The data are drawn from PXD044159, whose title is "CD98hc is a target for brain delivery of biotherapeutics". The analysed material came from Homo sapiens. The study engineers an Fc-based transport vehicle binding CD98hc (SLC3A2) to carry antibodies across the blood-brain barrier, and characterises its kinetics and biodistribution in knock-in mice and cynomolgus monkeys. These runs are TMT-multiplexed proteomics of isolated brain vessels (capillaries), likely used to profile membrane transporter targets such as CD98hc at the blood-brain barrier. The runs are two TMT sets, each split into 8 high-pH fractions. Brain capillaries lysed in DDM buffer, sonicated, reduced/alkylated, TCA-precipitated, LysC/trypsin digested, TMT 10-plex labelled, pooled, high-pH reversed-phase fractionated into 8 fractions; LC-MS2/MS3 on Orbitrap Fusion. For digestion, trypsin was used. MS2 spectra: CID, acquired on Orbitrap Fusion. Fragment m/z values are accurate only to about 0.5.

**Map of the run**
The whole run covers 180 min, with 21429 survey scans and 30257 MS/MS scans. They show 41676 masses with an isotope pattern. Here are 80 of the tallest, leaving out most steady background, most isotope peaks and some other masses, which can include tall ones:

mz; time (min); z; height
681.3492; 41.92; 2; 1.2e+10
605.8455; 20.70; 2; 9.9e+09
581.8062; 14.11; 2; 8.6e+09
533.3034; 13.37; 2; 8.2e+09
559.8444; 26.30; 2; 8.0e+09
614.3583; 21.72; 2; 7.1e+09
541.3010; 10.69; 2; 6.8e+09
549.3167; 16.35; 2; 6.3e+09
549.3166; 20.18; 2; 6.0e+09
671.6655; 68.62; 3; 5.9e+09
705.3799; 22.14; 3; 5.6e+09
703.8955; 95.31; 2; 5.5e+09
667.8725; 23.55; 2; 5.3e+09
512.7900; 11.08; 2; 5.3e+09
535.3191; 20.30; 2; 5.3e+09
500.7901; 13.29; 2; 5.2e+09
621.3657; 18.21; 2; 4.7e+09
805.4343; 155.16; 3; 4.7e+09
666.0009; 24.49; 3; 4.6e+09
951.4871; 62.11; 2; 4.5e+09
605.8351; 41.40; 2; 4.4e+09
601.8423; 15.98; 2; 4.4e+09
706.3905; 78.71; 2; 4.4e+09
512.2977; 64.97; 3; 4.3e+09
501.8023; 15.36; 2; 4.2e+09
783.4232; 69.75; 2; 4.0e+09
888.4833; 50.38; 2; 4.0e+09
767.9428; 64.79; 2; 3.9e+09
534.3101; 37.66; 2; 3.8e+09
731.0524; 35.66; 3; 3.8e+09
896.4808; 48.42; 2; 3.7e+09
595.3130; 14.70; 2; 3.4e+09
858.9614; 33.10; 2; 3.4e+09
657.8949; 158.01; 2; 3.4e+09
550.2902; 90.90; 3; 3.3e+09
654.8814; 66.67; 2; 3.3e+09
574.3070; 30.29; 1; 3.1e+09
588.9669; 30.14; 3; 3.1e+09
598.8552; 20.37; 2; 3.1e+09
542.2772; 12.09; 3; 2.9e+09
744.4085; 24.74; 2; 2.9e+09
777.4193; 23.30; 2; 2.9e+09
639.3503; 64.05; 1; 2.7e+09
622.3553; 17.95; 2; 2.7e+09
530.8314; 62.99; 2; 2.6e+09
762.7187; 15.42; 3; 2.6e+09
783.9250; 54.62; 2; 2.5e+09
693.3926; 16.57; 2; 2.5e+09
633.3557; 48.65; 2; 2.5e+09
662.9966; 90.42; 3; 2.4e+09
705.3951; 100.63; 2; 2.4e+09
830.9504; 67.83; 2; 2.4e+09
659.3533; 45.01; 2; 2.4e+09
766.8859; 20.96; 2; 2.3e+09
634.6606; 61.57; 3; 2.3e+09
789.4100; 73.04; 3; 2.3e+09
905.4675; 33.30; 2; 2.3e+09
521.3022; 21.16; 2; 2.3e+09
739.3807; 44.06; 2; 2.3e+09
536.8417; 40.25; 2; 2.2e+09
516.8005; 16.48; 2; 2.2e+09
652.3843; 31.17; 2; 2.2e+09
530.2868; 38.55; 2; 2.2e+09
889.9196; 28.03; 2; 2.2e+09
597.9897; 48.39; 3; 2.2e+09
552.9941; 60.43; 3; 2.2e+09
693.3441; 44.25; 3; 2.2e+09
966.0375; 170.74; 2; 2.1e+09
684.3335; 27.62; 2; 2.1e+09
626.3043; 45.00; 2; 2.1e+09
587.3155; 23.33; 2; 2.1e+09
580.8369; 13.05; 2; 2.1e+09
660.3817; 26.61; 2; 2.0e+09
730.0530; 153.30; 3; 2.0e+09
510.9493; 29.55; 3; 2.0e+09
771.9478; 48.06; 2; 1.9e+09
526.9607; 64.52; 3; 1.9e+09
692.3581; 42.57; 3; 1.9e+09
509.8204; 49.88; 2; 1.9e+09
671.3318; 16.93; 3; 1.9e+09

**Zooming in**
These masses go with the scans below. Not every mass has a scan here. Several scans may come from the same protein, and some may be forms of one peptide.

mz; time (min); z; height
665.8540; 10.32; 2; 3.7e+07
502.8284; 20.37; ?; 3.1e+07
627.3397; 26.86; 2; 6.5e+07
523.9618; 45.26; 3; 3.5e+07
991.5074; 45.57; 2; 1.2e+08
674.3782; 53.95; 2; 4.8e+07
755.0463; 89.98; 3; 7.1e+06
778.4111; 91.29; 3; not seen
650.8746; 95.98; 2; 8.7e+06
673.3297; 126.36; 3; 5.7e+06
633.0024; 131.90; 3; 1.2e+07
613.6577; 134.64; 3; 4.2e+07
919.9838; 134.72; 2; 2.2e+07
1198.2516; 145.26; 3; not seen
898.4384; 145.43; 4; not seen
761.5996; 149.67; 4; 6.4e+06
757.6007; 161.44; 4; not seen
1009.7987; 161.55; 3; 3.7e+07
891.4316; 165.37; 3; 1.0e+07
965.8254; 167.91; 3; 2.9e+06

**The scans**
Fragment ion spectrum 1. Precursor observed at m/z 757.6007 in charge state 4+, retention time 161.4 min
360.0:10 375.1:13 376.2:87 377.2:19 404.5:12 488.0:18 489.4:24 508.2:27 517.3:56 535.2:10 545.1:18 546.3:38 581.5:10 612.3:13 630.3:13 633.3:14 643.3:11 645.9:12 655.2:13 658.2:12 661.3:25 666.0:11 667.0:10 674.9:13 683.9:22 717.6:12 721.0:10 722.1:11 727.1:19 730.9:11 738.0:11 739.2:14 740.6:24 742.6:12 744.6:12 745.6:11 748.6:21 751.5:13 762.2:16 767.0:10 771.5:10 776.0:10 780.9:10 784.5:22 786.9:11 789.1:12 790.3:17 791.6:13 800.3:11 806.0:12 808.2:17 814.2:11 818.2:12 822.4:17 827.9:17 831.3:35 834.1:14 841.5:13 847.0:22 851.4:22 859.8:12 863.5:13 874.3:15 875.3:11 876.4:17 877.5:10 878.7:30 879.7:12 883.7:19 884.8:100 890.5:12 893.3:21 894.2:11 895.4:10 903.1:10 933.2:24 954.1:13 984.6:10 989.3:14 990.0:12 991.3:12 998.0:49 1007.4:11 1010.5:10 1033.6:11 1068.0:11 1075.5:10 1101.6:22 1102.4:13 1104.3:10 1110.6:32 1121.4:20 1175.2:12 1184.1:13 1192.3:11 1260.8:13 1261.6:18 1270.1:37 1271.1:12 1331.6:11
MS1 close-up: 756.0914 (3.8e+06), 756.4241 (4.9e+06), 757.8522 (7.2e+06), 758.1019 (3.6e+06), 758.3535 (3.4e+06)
Rank 1: NMNC[Carbamidomethyl]IEMGGNPLENSGFEPGAFDGLK[TMT6plex], probability 0.99
Protein: Biglycan (BGN, P21810)
Marked peaks: 376.2 y1, 489.4 y2, 546.3 y3, 661.3 y4, 1033.6 y8, 517.3 y8 2+, 784.5 y13 2+, 954.1 y16 2+, 1068.0 y19 2+, 633.3 b5, 762.2 b6, 893.3 b7, 1007.4 b9, 1121.4 b10, 1331.6 b12, 730.9 b13 2+, 831.3 b15 2+, 859.8 b16 2+, 998.0 b18 2+, 1110.6 b21 2+, 1184.1 b22 2+, 1270.1 b24 2+, 377.2 y1 13C, 894.2 b7 13C

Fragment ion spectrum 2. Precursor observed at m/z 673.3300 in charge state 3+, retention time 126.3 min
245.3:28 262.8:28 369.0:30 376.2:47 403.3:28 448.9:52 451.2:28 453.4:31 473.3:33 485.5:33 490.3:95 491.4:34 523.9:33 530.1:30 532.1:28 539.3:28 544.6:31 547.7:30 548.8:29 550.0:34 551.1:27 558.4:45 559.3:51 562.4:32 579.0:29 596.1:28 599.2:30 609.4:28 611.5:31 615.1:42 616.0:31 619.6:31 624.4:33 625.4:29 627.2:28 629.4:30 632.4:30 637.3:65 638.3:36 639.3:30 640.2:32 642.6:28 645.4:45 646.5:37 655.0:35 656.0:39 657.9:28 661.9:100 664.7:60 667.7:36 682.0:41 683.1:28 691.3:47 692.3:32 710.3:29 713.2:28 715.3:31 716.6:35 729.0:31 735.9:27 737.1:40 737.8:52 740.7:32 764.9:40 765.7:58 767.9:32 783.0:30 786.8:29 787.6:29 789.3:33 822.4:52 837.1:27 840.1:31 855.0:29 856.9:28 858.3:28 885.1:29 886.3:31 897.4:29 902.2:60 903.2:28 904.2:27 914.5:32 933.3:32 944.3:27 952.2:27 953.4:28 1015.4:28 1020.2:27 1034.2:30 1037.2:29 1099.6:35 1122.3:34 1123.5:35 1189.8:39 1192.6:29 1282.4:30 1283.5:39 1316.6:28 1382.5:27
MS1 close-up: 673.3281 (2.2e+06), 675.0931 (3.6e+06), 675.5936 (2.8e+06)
Rank 1: TDSQLEDLGYC[Carbamidomethyl]VFNK[TMT6plex], probability 0.99
Protein: Microtubule-associated protein 2 (MAP2, P11137)
Marked peaks: 376.2 y1, 490.3 y2, 637.3 y3, 737.8 y10 2+, 858.3 y12 2+, 789.3 b7, 902.2 b8, 1122.3 b10, 1282.4 b11, 691.3 b12 2+, 764.9 b13 2+, 491.4 y2 13C, 903.2 b8 13C

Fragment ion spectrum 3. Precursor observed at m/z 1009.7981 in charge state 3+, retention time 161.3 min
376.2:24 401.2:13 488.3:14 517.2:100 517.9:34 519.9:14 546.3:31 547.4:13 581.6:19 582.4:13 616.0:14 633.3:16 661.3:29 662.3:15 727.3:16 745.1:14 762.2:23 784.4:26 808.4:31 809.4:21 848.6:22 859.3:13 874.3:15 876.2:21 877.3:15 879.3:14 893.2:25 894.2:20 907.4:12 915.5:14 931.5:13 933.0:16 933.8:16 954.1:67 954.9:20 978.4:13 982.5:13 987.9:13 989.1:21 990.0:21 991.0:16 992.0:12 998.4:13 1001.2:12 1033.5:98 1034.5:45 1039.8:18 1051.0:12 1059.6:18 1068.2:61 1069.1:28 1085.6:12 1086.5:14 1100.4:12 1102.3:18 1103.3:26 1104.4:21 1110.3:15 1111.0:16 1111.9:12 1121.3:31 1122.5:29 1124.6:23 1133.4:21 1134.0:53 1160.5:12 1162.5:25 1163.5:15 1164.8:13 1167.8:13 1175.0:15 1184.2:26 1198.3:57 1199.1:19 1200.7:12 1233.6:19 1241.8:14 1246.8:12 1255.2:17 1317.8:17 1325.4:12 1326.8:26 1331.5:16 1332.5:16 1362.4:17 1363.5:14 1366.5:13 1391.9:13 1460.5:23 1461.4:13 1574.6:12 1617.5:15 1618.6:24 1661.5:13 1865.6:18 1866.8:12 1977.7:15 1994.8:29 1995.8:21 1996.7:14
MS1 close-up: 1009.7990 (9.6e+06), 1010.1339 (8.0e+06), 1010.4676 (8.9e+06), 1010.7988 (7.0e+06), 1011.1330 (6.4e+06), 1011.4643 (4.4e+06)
The same neutral mass as scan 1, at another charge and at about the same time. Shared peaks include that scan's y1, y3, y4, y8, y8 2+, y13 2+, y16 2+ and y19 2+.
Rank 1: NMNC[Carbamidomethyl]IEMGGNPLENSGFEPGAFDGLK[TMT6plex], probability 0.99
Protein: Biglycan (BGN, P21810)
Marked peaks: 376.2 y1, 546.3 y3, 661.3 y4, 808.4 y5, 879.3 y6, 1033.5 y8, 517.2 y8 2+, 1162.5 y9, 1366.5 y11, 727.3 y12 2+, 784.4 y13 2+, 954.1 y16 2+, 1039.8 y18 2+, 1068.2 y19 2+, 1134.0 y20 2+, 1198.3 y21 2+, 633.3 b5, 762.2 b6, 893.2 b7, 1121.3 b10, 1331.5 b12, 1460.5 b13, 1574.6 b14, 933.8 b17 2+, 1994.8 b18, 1184.2 b22 2+, 1241.8 b23 2+, 1326.8 b25 2+, 876.2 b7-NH3, 1103.3 b10-H2O, 1175.0 b22-H2O 2+, 547.4 y3 13C, 662.3 y4 13C, 1034.5 y8 13C, 1104.4 b10-H2O 13C, 1163.5 y9 13C, 1332.5 b12 13C, 1461.4 b13 13C, 1995.8 b18 13C

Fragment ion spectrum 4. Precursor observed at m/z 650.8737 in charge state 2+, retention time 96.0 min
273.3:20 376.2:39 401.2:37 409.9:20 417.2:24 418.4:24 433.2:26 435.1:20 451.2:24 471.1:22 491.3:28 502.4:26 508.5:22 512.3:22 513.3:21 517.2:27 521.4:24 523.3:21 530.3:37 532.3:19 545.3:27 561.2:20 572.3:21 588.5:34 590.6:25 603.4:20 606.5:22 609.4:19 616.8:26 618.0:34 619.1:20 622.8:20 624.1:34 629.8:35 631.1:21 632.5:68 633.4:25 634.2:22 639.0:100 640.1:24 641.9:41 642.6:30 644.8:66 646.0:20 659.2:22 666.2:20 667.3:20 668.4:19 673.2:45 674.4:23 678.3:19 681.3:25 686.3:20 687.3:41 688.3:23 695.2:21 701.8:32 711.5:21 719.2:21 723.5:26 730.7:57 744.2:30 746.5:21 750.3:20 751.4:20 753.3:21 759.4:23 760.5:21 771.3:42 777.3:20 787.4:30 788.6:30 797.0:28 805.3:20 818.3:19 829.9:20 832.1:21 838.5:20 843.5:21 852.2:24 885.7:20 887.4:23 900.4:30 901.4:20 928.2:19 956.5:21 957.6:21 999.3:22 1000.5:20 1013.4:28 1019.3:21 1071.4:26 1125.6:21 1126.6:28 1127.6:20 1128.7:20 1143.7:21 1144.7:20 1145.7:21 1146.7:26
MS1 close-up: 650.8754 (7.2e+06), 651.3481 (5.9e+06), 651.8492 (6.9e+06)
Rank 1: [TMT6plex]-NGGALEELIR, probability 0.80
Protein: Dehydrogenase/reductase SDR family member 7B (DHRS7B, Q6IAN0), if the peptide is right
Marked peaks: 401.2 y3, 530.3 y4, 843.5 y7, 900.4 y8, 957.6 y9, 771.3 b6, 1126.6 b9, 512.3 y4-H2O or b4-NH3, 641.9 precursor-H2O 2+, 901.4 y8 13C, 1127.6 b9 13C

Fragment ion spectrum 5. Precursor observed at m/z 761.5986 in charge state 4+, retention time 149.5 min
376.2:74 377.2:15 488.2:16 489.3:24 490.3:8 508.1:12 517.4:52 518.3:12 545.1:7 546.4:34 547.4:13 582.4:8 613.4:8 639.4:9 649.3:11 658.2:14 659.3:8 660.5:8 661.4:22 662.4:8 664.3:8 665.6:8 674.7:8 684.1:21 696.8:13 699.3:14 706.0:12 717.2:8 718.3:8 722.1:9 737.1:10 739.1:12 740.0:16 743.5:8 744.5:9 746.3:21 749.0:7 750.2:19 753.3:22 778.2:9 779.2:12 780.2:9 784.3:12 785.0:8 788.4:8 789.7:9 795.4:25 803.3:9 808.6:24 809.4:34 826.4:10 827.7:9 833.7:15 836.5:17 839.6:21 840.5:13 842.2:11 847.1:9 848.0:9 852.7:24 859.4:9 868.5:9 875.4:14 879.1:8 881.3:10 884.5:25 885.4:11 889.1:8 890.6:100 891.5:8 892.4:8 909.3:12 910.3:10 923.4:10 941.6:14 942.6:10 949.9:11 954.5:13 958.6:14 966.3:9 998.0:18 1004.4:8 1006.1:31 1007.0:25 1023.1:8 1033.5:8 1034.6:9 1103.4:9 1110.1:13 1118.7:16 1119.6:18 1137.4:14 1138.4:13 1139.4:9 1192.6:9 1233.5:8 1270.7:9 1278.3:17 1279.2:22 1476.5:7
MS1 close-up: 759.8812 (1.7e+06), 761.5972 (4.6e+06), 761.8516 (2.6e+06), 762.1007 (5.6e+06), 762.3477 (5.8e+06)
Compared with scan 1, the neutral mass is about 15.99 Da heavier. Recurring here: that scan's y1, y2, y3, y4, y8 and y8 2+. Shifted by that mass, divided by the ion's charge: scan 1's b5 to 649.3, b6 to 778.2, b7 to 909.3, b10 to 1137.4, b13 2+ to 739.1.
Rank 1: NM[Oxidation]NC[Carbamidomethyl]IEMGGNPLENSGFEPGAFDGLK[TMT6plex], probability 0.95; alternatively NMNC[Carbamidomethyl]IEM[Oxidation]GGNPLENSGFEPGAFDGLK[TMT6plex], probability 0.05
Protein: Biglycan (BGN, P21810)
Marked peaks (first sequence): 376.2 y1, 489.3 y2, 546.4 y3, 661.4 y4, 808.6 y5, 1033.5 y8, 517.4 y8 2+, 649.3 b5, 778.2 b6, 909.3 b7, 966.3 b8, 1137.4 b10, 1476.5 b13, 739.1 b13 2+, 839.6 b15 2+, 941.6 b17 2+, 1006.1 b18 2+, 1118.7 b21 2+, 508.1 a4, 881.3 a7, 377.2 y1 13C, 490.3 y2 13C, 547.4 y3 13C, 662.4 y4 13C

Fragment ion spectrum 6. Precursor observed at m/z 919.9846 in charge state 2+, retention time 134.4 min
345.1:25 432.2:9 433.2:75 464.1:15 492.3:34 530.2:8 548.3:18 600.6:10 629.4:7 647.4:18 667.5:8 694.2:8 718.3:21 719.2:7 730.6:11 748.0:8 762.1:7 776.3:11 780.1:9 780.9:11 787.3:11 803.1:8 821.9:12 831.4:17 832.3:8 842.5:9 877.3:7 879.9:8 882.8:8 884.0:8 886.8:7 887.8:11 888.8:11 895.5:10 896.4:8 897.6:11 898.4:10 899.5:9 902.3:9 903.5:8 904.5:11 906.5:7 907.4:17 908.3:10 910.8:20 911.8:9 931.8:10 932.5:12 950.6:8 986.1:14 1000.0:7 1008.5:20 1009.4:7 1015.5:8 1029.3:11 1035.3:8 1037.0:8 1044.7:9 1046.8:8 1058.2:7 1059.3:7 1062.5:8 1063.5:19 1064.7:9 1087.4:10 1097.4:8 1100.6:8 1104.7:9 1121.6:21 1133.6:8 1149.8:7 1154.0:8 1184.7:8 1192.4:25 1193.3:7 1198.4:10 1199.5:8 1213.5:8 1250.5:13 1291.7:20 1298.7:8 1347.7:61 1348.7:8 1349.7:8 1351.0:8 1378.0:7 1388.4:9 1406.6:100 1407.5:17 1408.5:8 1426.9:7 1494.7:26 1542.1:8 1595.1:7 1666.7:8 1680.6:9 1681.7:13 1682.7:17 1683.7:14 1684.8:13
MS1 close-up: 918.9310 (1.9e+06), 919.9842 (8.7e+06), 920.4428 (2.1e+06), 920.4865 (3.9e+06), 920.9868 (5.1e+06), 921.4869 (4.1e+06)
Rank 1: [TMT6plex]-DFPELTMEVDGK[TMT6plex], probability 0.99
Protein: V-type proton ATPase catalytic subunit A (ATP6V1A, P38606)
Marked peaks: 433.2 y2, 548.3 y3, 647.4 y4, 776.3 y5, 907.4 y6, 1008.5 y7, 1121.6 y8, 1250.5 y9, 1347.7 y10, 1494.7 y11, 748.0 y11 2+, 345.1 b1, 492.3 b2, 718.3 b4, 831.4 b5, 932.5 b6, 1063.5 b7, 1291.7 b9, 1406.6 b10, 629.4 y4-H2O, 719.2 b4 13C, 832.3 b5 13C, 908.3 y6 13C, 1009.4 y7 13C, 1064.7 b7 13C, 1348.7 y10 13C, 1407.5 b10 13C

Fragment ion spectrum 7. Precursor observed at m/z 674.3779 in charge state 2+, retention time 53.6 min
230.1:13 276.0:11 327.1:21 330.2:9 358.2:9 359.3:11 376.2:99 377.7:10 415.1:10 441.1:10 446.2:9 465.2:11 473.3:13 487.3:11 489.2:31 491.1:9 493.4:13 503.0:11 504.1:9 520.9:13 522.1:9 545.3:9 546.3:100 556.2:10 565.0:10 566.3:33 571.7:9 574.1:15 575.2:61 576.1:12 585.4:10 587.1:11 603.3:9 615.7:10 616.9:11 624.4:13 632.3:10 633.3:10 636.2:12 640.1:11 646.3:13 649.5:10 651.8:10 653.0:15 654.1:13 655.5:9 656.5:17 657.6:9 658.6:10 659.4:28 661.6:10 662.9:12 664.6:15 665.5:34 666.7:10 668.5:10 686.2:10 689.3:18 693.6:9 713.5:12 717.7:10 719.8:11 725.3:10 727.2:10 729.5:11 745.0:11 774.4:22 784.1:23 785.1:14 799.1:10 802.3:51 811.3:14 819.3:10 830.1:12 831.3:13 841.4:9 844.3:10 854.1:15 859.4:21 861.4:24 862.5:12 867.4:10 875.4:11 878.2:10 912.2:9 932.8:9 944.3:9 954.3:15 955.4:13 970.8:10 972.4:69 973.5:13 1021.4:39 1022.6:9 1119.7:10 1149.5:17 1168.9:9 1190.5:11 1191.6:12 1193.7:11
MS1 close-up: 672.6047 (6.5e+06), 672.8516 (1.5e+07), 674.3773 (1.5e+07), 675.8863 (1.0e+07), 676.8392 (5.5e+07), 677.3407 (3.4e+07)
Rank 1: VVQC[Carbamidomethyl]SDLGLK[TMT6plex], probability 0.99
Protein: Biglycan (BGN, P21810)
Marked peaks: 376.2 y1, 489.2 y2, 546.3 y3, 659.4 y4, 774.4 y5, 861.4 y6, 1021.4 y7, 1149.5 y8, 575.2 y8 2+, 327.1 b3, 487.3 b4, 574.1 b5, 689.3 b6, 802.3 b7, 859.4 b8, 972.4 b9, 358.2 y1-H2O, 566.3 y8-H2O 2+, 556.2 b5-H2O, 665.5 precursor-H2O 2+, 862.5 y6 13C, 973.5 b9 13C, 1022.6 y7 13C

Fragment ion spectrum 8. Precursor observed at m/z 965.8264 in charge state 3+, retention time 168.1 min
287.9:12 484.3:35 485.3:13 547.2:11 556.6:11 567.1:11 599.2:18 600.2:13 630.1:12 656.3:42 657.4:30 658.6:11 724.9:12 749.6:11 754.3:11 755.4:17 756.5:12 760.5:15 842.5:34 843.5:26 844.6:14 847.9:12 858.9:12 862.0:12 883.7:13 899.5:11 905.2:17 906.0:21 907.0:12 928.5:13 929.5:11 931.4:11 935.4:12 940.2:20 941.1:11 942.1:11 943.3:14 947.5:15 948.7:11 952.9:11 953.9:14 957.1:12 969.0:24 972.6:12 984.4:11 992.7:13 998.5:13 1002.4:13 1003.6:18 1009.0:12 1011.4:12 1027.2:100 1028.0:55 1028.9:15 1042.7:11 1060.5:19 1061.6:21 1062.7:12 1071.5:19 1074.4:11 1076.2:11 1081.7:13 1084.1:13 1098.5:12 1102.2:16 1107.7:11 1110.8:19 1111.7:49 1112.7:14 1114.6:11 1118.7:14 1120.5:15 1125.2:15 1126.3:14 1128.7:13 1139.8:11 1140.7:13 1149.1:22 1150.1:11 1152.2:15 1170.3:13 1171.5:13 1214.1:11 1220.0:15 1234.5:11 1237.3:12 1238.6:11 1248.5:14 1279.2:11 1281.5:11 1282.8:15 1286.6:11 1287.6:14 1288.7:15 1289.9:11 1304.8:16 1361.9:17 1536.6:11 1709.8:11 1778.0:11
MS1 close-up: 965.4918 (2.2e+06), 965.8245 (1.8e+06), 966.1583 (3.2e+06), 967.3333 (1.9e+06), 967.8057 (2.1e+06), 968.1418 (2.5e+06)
Rank 1: [TMT6plex]-LEGDMATIQVYEETSGVSVGDPVLR isolated at M+1, probability 0.75; alternatively [TMT6plex]-LEGDMATIQ[Deamidated]VYEETSGVSVGDPVLR, probability 0.15
Protein: V-type proton ATPase catalytic subunit A (ATP6V1A, P38606)
Marked peaks (first sequence): 484.3 y4, 599.2 y5, 656.3 y6, 755.4 y7, 842.5 y8, 998.5 y10, 947.5 b7, 1287.6 b10, 1027.2 b17 2+, 1120.5 b19 2+, 1171.5 b9-NH3, 1061.6 b18-H2O 2+, 1060.5 b8 or y20 2+, 485.3 y4 13C, 948.7 b7 13C

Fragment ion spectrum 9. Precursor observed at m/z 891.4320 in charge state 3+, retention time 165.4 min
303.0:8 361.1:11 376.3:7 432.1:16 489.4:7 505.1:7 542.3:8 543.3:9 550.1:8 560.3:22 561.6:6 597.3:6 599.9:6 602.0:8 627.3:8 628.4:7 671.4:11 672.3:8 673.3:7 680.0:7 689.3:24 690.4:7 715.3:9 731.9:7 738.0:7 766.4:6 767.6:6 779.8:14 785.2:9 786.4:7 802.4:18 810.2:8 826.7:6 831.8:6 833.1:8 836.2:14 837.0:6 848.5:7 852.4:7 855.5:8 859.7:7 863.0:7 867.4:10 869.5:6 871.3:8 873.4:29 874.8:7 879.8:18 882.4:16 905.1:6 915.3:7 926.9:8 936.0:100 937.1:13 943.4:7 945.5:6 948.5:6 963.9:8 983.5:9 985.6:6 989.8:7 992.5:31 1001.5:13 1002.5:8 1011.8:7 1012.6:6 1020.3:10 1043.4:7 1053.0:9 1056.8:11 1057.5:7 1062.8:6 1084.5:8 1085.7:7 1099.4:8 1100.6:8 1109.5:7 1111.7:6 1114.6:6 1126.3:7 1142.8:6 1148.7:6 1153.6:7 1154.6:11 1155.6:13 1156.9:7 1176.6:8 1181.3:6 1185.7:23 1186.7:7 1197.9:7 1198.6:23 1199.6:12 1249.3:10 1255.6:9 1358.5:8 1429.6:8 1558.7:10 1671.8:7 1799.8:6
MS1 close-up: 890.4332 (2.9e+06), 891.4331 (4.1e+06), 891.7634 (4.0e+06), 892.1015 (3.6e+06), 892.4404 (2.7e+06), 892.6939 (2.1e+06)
Rank 1: [TMT6plex]-FQDTSQYVC[Carbamidomethyl]AELQALEQEQR, probability 0.99
Protein: EH domain-binding protein 1-like protein 1 (EHBP1L1, Q8N3D4)
Marked peaks: 303.0 y2, 432.1 y3, 560.3 y4, 689.3 y5, 802.4 y6, 873.4 y7, 1001.5 y8, 1114.6 y9, 738.0 y12 2+, 1084.5 y18 2+, 1148.7 y19 2+, 1099.4 b7, 1198.6 b8, 1358.5 b9, 1429.6 b10, 715.3 b10 2+, 1558.7 b11, 779.8 b11 2+, 1671.8 b12, 836.2 b12 2+, 1799.8 b13, 936.0 b14 2+, 992.5 b15 2+, 1056.8 b16 2+, 1185.7 b18 2+, 542.3 y4-H2O, 855.5 y7-H2O, 926.9 b14-H2O 2+, 1176.6 b18-H2O 2+, 983.5 b15-H2O 2+ or y8-H2O, 690.4 y5 13C, 1002.5 y8 13C, 1199.6 b8 13C

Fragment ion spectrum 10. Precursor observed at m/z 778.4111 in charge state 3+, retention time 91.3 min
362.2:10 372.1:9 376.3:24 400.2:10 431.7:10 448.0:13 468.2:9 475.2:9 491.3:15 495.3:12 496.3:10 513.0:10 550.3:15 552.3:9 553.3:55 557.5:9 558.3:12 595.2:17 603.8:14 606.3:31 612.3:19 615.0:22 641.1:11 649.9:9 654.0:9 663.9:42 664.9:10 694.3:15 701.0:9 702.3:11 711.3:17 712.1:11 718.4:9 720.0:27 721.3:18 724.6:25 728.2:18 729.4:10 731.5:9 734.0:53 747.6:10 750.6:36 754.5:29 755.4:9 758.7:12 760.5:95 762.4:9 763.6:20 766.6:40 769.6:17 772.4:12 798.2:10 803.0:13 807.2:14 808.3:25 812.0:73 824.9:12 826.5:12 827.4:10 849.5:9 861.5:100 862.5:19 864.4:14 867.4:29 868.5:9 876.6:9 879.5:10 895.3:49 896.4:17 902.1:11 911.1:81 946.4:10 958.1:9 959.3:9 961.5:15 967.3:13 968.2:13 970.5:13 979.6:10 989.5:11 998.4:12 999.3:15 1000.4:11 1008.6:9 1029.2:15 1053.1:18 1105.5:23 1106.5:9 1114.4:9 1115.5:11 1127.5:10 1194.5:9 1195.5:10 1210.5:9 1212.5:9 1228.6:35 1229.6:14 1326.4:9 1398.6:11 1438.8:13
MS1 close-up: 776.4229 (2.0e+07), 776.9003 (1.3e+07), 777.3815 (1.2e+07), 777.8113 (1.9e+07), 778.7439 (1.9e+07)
Rank 1: IDGNLVVRPYTPISSDDDK[TMT6plex], probability 0.99
Protein: NADH-cytochrome b5 reductase 3 (CYB5R3, P00387)
Marked peaks: 376.3 y1, 491.3 y2, 606.3 y3, 721.3 y4, 808.3 y5, 895.3 y6, 1105.5 y8, 553.3 y8 2+, 603.8 y9 2+, 734.0 y11 2+, 812.0 y12 2+, 861.5 y13 2+, 911.1 y14 2+, 1053.1 y17 2+, 400.2 b4, 612.3 b6, 867.4 b8, 1127.5 b10, 1228.6 b11, 615.0 b11 2+, 1438.8 b13, 720.0 b13 2+, 763.6 b14 2+, 864.4 b16 2+, 979.6 b18 2+, 694.3 b7-NH3, 849.5 b8-H2O, 372.1 a4, 868.5 b8 13C, 896.4 y6 13C, 1106.5 y8 13C, 1229.6 b11 13C

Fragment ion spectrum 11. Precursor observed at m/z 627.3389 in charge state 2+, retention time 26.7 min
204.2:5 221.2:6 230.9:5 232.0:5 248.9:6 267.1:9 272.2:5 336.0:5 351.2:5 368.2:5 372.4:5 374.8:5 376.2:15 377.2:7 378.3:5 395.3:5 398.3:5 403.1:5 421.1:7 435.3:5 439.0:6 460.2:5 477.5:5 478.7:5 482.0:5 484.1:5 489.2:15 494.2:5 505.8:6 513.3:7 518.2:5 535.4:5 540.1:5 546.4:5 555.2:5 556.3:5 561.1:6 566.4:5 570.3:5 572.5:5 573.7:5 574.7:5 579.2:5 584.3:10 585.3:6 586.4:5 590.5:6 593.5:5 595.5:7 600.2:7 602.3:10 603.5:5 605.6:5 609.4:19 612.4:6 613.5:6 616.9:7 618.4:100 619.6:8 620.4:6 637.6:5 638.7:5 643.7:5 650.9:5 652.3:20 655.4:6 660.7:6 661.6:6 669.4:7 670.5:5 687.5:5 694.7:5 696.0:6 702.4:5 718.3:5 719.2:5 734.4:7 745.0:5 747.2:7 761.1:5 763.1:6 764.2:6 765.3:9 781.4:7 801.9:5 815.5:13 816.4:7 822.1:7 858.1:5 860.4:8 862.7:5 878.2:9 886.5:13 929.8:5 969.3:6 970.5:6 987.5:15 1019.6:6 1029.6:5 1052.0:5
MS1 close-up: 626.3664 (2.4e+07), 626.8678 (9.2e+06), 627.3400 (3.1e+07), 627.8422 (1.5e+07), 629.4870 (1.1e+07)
Rank 1: EHTAYYIK[TMT6plex], probability 0.99
Protein: Cytochrome b-c1 complex subunit 1, mitochondrial (UQCRC1, P31930)
Marked peaks: 376.2 y1, 489.2 y2, 652.3 y3, 815.5 y4, 886.5 y5, 987.5 y6, 267.1 b2, 368.2 b3, 439.0 b4, 602.3 b5, 765.3 b6, 878.2 b7, 421.1 b4-H2O, 584.3 b5-H2O, 860.4 b7-H2O, 618.4 precursor-H2O 2+, 816.4 y4 13C

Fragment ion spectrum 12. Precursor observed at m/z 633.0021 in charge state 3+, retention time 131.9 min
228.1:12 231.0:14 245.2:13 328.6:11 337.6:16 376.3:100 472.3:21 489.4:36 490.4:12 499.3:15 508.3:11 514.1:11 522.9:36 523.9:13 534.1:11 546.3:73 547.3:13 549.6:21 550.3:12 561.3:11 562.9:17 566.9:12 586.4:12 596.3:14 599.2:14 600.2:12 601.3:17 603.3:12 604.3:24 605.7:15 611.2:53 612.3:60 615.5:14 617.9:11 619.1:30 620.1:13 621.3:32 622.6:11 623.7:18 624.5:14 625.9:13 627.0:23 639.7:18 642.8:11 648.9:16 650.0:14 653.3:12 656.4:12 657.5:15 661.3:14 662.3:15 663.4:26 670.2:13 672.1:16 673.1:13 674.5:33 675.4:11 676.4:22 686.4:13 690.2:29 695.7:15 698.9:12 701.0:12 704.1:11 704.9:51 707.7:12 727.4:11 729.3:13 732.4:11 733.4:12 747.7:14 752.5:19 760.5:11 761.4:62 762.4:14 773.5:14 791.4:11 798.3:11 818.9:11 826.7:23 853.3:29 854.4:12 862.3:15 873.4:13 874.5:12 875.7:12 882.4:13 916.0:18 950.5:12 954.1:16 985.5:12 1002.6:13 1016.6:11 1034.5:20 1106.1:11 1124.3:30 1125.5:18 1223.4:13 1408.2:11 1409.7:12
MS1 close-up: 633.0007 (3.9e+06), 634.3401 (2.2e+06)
Rank 1: ESC[Carbamidomethyl]LEAYTGIVQGLK[TMT6plex], probability 0.99
Protein: Importin subunit beta-1 (KPNB1, Q14974)
Marked peaks: 376.3 y1, 489.4 y2, 546.3 y3, 674.5 y4, 773.5 y5, 522.9 y8 2+, 604.3 y9 2+, 619.1 b5, 690.2 b6, 853.3 b7, 562.9 b10 2+, 612.3 b11 2+, 676.4 b12 2+, 656.4 y4-H2O, 662.3 a6, 472.3 y7 2+ or y2-NH3, 761.4 b14 2+ or y12 2+, 490.4 y2 13C, 547.3 y3 13C, 620.1 b5 13C, 675.4 y4 13C, 854.4 b7 13C

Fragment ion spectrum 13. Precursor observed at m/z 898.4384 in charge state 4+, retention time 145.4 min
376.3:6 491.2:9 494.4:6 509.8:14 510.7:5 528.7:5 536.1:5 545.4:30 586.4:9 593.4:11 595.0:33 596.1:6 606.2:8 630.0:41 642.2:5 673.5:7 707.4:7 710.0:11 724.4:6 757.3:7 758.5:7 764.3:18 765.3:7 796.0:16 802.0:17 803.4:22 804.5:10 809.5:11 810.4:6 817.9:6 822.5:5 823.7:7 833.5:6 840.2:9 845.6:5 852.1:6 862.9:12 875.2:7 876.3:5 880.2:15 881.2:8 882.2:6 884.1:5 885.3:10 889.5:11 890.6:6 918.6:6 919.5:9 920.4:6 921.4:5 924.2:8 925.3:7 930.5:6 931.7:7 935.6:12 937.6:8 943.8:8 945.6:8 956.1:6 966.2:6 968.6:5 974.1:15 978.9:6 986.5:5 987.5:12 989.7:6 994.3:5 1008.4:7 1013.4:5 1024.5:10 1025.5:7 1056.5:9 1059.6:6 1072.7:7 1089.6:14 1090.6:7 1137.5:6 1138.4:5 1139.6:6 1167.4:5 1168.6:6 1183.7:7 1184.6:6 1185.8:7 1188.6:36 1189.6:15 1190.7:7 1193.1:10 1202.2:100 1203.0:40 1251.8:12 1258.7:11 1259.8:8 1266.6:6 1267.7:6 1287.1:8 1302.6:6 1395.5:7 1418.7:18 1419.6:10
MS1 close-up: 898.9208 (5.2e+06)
Rank 1: [TMT6plex]-YTVPLPSPVQDSENLSGESGTFYEGTDDK[TMT6plex], probability 0.90
Protein: Microtubule-associated protein 2 (MAP2, P11137)
Marked peaks: 376.3 y1, 491.2 y2, 606.2 y3, 707.4 y4, 764.3 y5, 1056.5 y7, 1302.6 y22 2+, 593.4 b3, 803.4 b5, 987.5 b7, 1183.7 b9, 935.6 b15 2+, 765.3 y5 13C, 804.5 b5 13C, 1184.6 b9 13C

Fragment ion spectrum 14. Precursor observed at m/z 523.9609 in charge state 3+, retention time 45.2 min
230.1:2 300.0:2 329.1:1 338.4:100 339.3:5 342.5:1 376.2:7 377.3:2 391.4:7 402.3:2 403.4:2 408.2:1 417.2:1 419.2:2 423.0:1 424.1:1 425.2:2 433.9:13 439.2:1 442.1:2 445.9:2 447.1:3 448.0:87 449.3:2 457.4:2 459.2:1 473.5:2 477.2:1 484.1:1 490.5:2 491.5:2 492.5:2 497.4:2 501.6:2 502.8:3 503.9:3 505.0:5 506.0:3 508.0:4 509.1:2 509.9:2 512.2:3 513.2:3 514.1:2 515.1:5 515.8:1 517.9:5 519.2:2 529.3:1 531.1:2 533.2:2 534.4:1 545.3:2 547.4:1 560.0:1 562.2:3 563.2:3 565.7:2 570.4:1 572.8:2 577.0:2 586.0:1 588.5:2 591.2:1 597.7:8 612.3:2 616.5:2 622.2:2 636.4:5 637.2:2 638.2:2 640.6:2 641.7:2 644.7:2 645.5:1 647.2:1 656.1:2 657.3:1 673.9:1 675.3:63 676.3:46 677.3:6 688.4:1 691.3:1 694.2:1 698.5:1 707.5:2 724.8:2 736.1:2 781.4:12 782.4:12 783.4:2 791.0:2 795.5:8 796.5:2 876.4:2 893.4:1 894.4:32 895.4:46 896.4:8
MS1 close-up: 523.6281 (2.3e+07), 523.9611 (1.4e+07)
Rank 1: [TMT6plex]-M[Oxidation]GQIIQYDK[TMT6plex], probability 0.65
Protein: Probable E3 ubiquitin-protein ligase HERC4 (HERC4, Q5GLZ8), if the peptide is right
Marked peaks: 376.2 y1, 895.4 y5, 448.0 y5 2+, 505.0 y6 2+, 562.2 b3, 675.3 b4, 338.4 b4 2+, 896.4 y5 13C

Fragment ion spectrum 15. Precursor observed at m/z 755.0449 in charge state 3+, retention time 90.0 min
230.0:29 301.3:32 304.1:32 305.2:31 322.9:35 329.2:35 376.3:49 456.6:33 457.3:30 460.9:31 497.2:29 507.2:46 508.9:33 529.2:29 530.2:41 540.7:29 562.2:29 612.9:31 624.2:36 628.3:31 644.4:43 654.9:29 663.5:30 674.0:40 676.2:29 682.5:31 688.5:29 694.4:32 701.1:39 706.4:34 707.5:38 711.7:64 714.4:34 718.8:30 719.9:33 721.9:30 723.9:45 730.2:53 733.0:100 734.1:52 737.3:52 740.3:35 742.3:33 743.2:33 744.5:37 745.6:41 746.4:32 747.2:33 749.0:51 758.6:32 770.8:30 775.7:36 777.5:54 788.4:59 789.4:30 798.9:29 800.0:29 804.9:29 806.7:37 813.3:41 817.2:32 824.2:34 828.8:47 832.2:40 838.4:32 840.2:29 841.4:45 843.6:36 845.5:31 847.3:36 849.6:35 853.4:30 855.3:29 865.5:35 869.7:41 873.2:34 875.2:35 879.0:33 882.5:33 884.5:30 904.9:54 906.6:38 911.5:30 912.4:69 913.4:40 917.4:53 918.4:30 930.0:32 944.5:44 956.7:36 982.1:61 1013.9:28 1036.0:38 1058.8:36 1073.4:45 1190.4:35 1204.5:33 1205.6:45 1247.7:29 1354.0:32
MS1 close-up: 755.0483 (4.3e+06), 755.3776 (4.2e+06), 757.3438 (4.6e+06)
Rank 1: [TMT6plex]-APQEADAFMGVESGHMK[TMT6plex], probability 0.99
Protein: Microtubule-associated protein 2 (MAP2, P11137)
Marked peaks: 376.3 y1, 507.2 y2, 644.4 y3, 788.4 y5, 917.4 y6, 1073.4 y8, 1204.5 y9, 676.2 y10 2+, 804.9 y13 2+, 869.7 y14 2+, 982.1 y16 2+, 654.9 y16 3+, 301.3 b1, 841.4 b6, 912.4 b7, 530.2 b8 2+, 1190.4 b9, 1247.7 b10, 624.2 b10 2+, 674.0 b11 2+, 879.0 b15 2+, 944.5 b16 2+, 884.5 a7, 789.4 y5 13C, 913.4 b7 13C, 918.4 y6 13C

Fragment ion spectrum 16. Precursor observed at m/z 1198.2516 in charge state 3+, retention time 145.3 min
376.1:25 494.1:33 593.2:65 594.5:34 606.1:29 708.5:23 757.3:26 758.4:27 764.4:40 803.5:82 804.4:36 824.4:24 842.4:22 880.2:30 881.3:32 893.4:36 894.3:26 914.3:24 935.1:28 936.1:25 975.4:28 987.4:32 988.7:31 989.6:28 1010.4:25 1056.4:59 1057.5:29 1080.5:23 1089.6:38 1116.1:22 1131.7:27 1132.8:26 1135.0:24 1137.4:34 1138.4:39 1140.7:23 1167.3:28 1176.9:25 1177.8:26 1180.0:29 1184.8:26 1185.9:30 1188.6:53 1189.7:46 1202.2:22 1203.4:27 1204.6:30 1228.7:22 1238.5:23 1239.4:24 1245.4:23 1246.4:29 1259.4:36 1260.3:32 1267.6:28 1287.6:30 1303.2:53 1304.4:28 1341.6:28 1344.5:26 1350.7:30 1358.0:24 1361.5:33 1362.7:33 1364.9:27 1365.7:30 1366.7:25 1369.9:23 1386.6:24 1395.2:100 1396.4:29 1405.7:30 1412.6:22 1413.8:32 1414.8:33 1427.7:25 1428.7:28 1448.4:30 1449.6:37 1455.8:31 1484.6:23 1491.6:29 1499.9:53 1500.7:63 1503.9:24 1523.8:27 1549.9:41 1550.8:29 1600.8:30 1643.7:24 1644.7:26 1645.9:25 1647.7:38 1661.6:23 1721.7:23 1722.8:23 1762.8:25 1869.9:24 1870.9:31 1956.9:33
Rank 1: [TMT6plex]-YTVPLPSPVQDSEN[Deamidated]LSGESGTFYEGTDDK[TMT6plex] isolated at M+1, probability 0.40; alternatively [TMT6plex]-YTVPLPSPVQ[Deamidated]DSENLSGESGTFYEGTDDK[TMT6plex] isolated at M+1, probability 0.30; alternatively [TMT6plex]-YTVPLPSPVQDSENLSGESGTFYEGTDDK[TMT6plex] isolated at M+2, probability 0.20
Protein: Microtubule-associated protein 2 (MAP2, P11137)
Marked peaks (first sequence): 376.1 y1, 606.1 y3, 764.4 y5, 893.4 y6, 1056.4 y7, 1203.4 y8, 1361.5 y10, 1448.4 y11, 1721.7 y14, 975.4 y16 2+, 1303.2 y22 2+, 1395.2 y24 2+, 1499.9 y26 2+, 1549.9 y27 2+, 494.1 b2, 593.2 b3, 803.5 b5, 987.4 b7, 1870.9 b15, 1116.1 b19 2+, 1414.8 b24 2+, 1287.6 y9-NH3, 1344.5 y10-NH3, 1405.7 b24-H2O 2+, 804.4 b5 13C, 894.3 y6 13C, 1057.5 y7 13C, 1722.8 y14 13C

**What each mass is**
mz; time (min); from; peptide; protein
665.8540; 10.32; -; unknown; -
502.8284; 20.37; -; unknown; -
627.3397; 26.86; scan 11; EHTAYYIK[TMT6plex]; UQCRC1
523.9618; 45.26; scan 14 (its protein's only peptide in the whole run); [TMT6plex]-M[Oxidation]GQIIQYDK[TMT6plex] (uncertain); HERC4, if the peptide is right (rests on one peptide)
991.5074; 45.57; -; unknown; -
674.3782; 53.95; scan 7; VVQC[Carbamidomethyl]SDLGLK[TMT6plex]; BGN
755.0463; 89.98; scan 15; [TMT6plex]-APQEADAFMGVESGHMK[TMT6plex]; MAP2
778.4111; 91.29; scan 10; IDGNLVVRPYTPISSDDDK[TMT6plex]; CYB5R3
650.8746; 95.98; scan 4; [TMT6plex]-NGGALEELIR (uncertain); DHRS7B, if the peptide is right
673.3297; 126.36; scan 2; TDSQLEDLGYC[Carbamidomethyl]VFNK[TMT6plex]; MAP2
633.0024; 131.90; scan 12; ESC[Carbamidomethyl]LEAYTGIVQGLK[TMT6plex]; KPNB1
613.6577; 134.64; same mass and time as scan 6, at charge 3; [TMT6plex]-DFPELTMEVDGK[TMT6plex]; ATP6V1A
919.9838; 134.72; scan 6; [TMT6plex]-DFPELTMEVDGK[TMT6plex]; ATP6V1A
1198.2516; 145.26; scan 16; [TMT6plex]-YTVPLPSPVQDSEN[Deamidated]LSGESGTFYEGTDDK[TMT6plex] isolated at M+1 (uncertain); MAP2
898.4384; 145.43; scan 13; [TMT6plex]-YTVPLPSPVQDSENLSGESGTFYEGTDDK[TMT6plex]; MAP2
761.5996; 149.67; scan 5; NM[Oxidation]NC[Carbamidomethyl]IEMGGNPLENSGFEPGAFDGLK[TMT6plex] (site uncertain); BGN
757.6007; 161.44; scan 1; NMNC[Carbamidomethyl]IEMGGNPLENSGFEPGAFDGLK[TMT6plex]; BGN
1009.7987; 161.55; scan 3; NMNC[Carbamidomethyl]IEMGGNPLENSGFEPGAFDGLK[TMT6plex]; BGN
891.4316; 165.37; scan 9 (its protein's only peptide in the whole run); [TMT6plex]-FQDTSQYVC[Carbamidomethyl]AELQALEQEQR; EHBP1L1 (rests on one peptide)
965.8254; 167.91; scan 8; [TMT6plex]-LEGDMATIQVYEETSGVSVGDPVLR isolated at M+1 (uncertain); ATP6V1A

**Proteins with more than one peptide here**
- Scans 1, 3, 5 and 7: 2 peptides of Biglycan (BGN, P21810). These scans cover residues 73-82 and 184-209 of its 368 residues.
- Scans 2, 13, 15 and 16: 3 peptides of Microtubule-associated protein 2 (MAP2, P11137). These scans cover residues 860-903 and 1084-1100 of its 1827 residues.
- Scans 6 and 8: 2 peptides of V-type proton ATPase catalytic subunit A (ATP6V1A, P38606). These scans cover residues 57-81 and 290-301 of its 617 residues.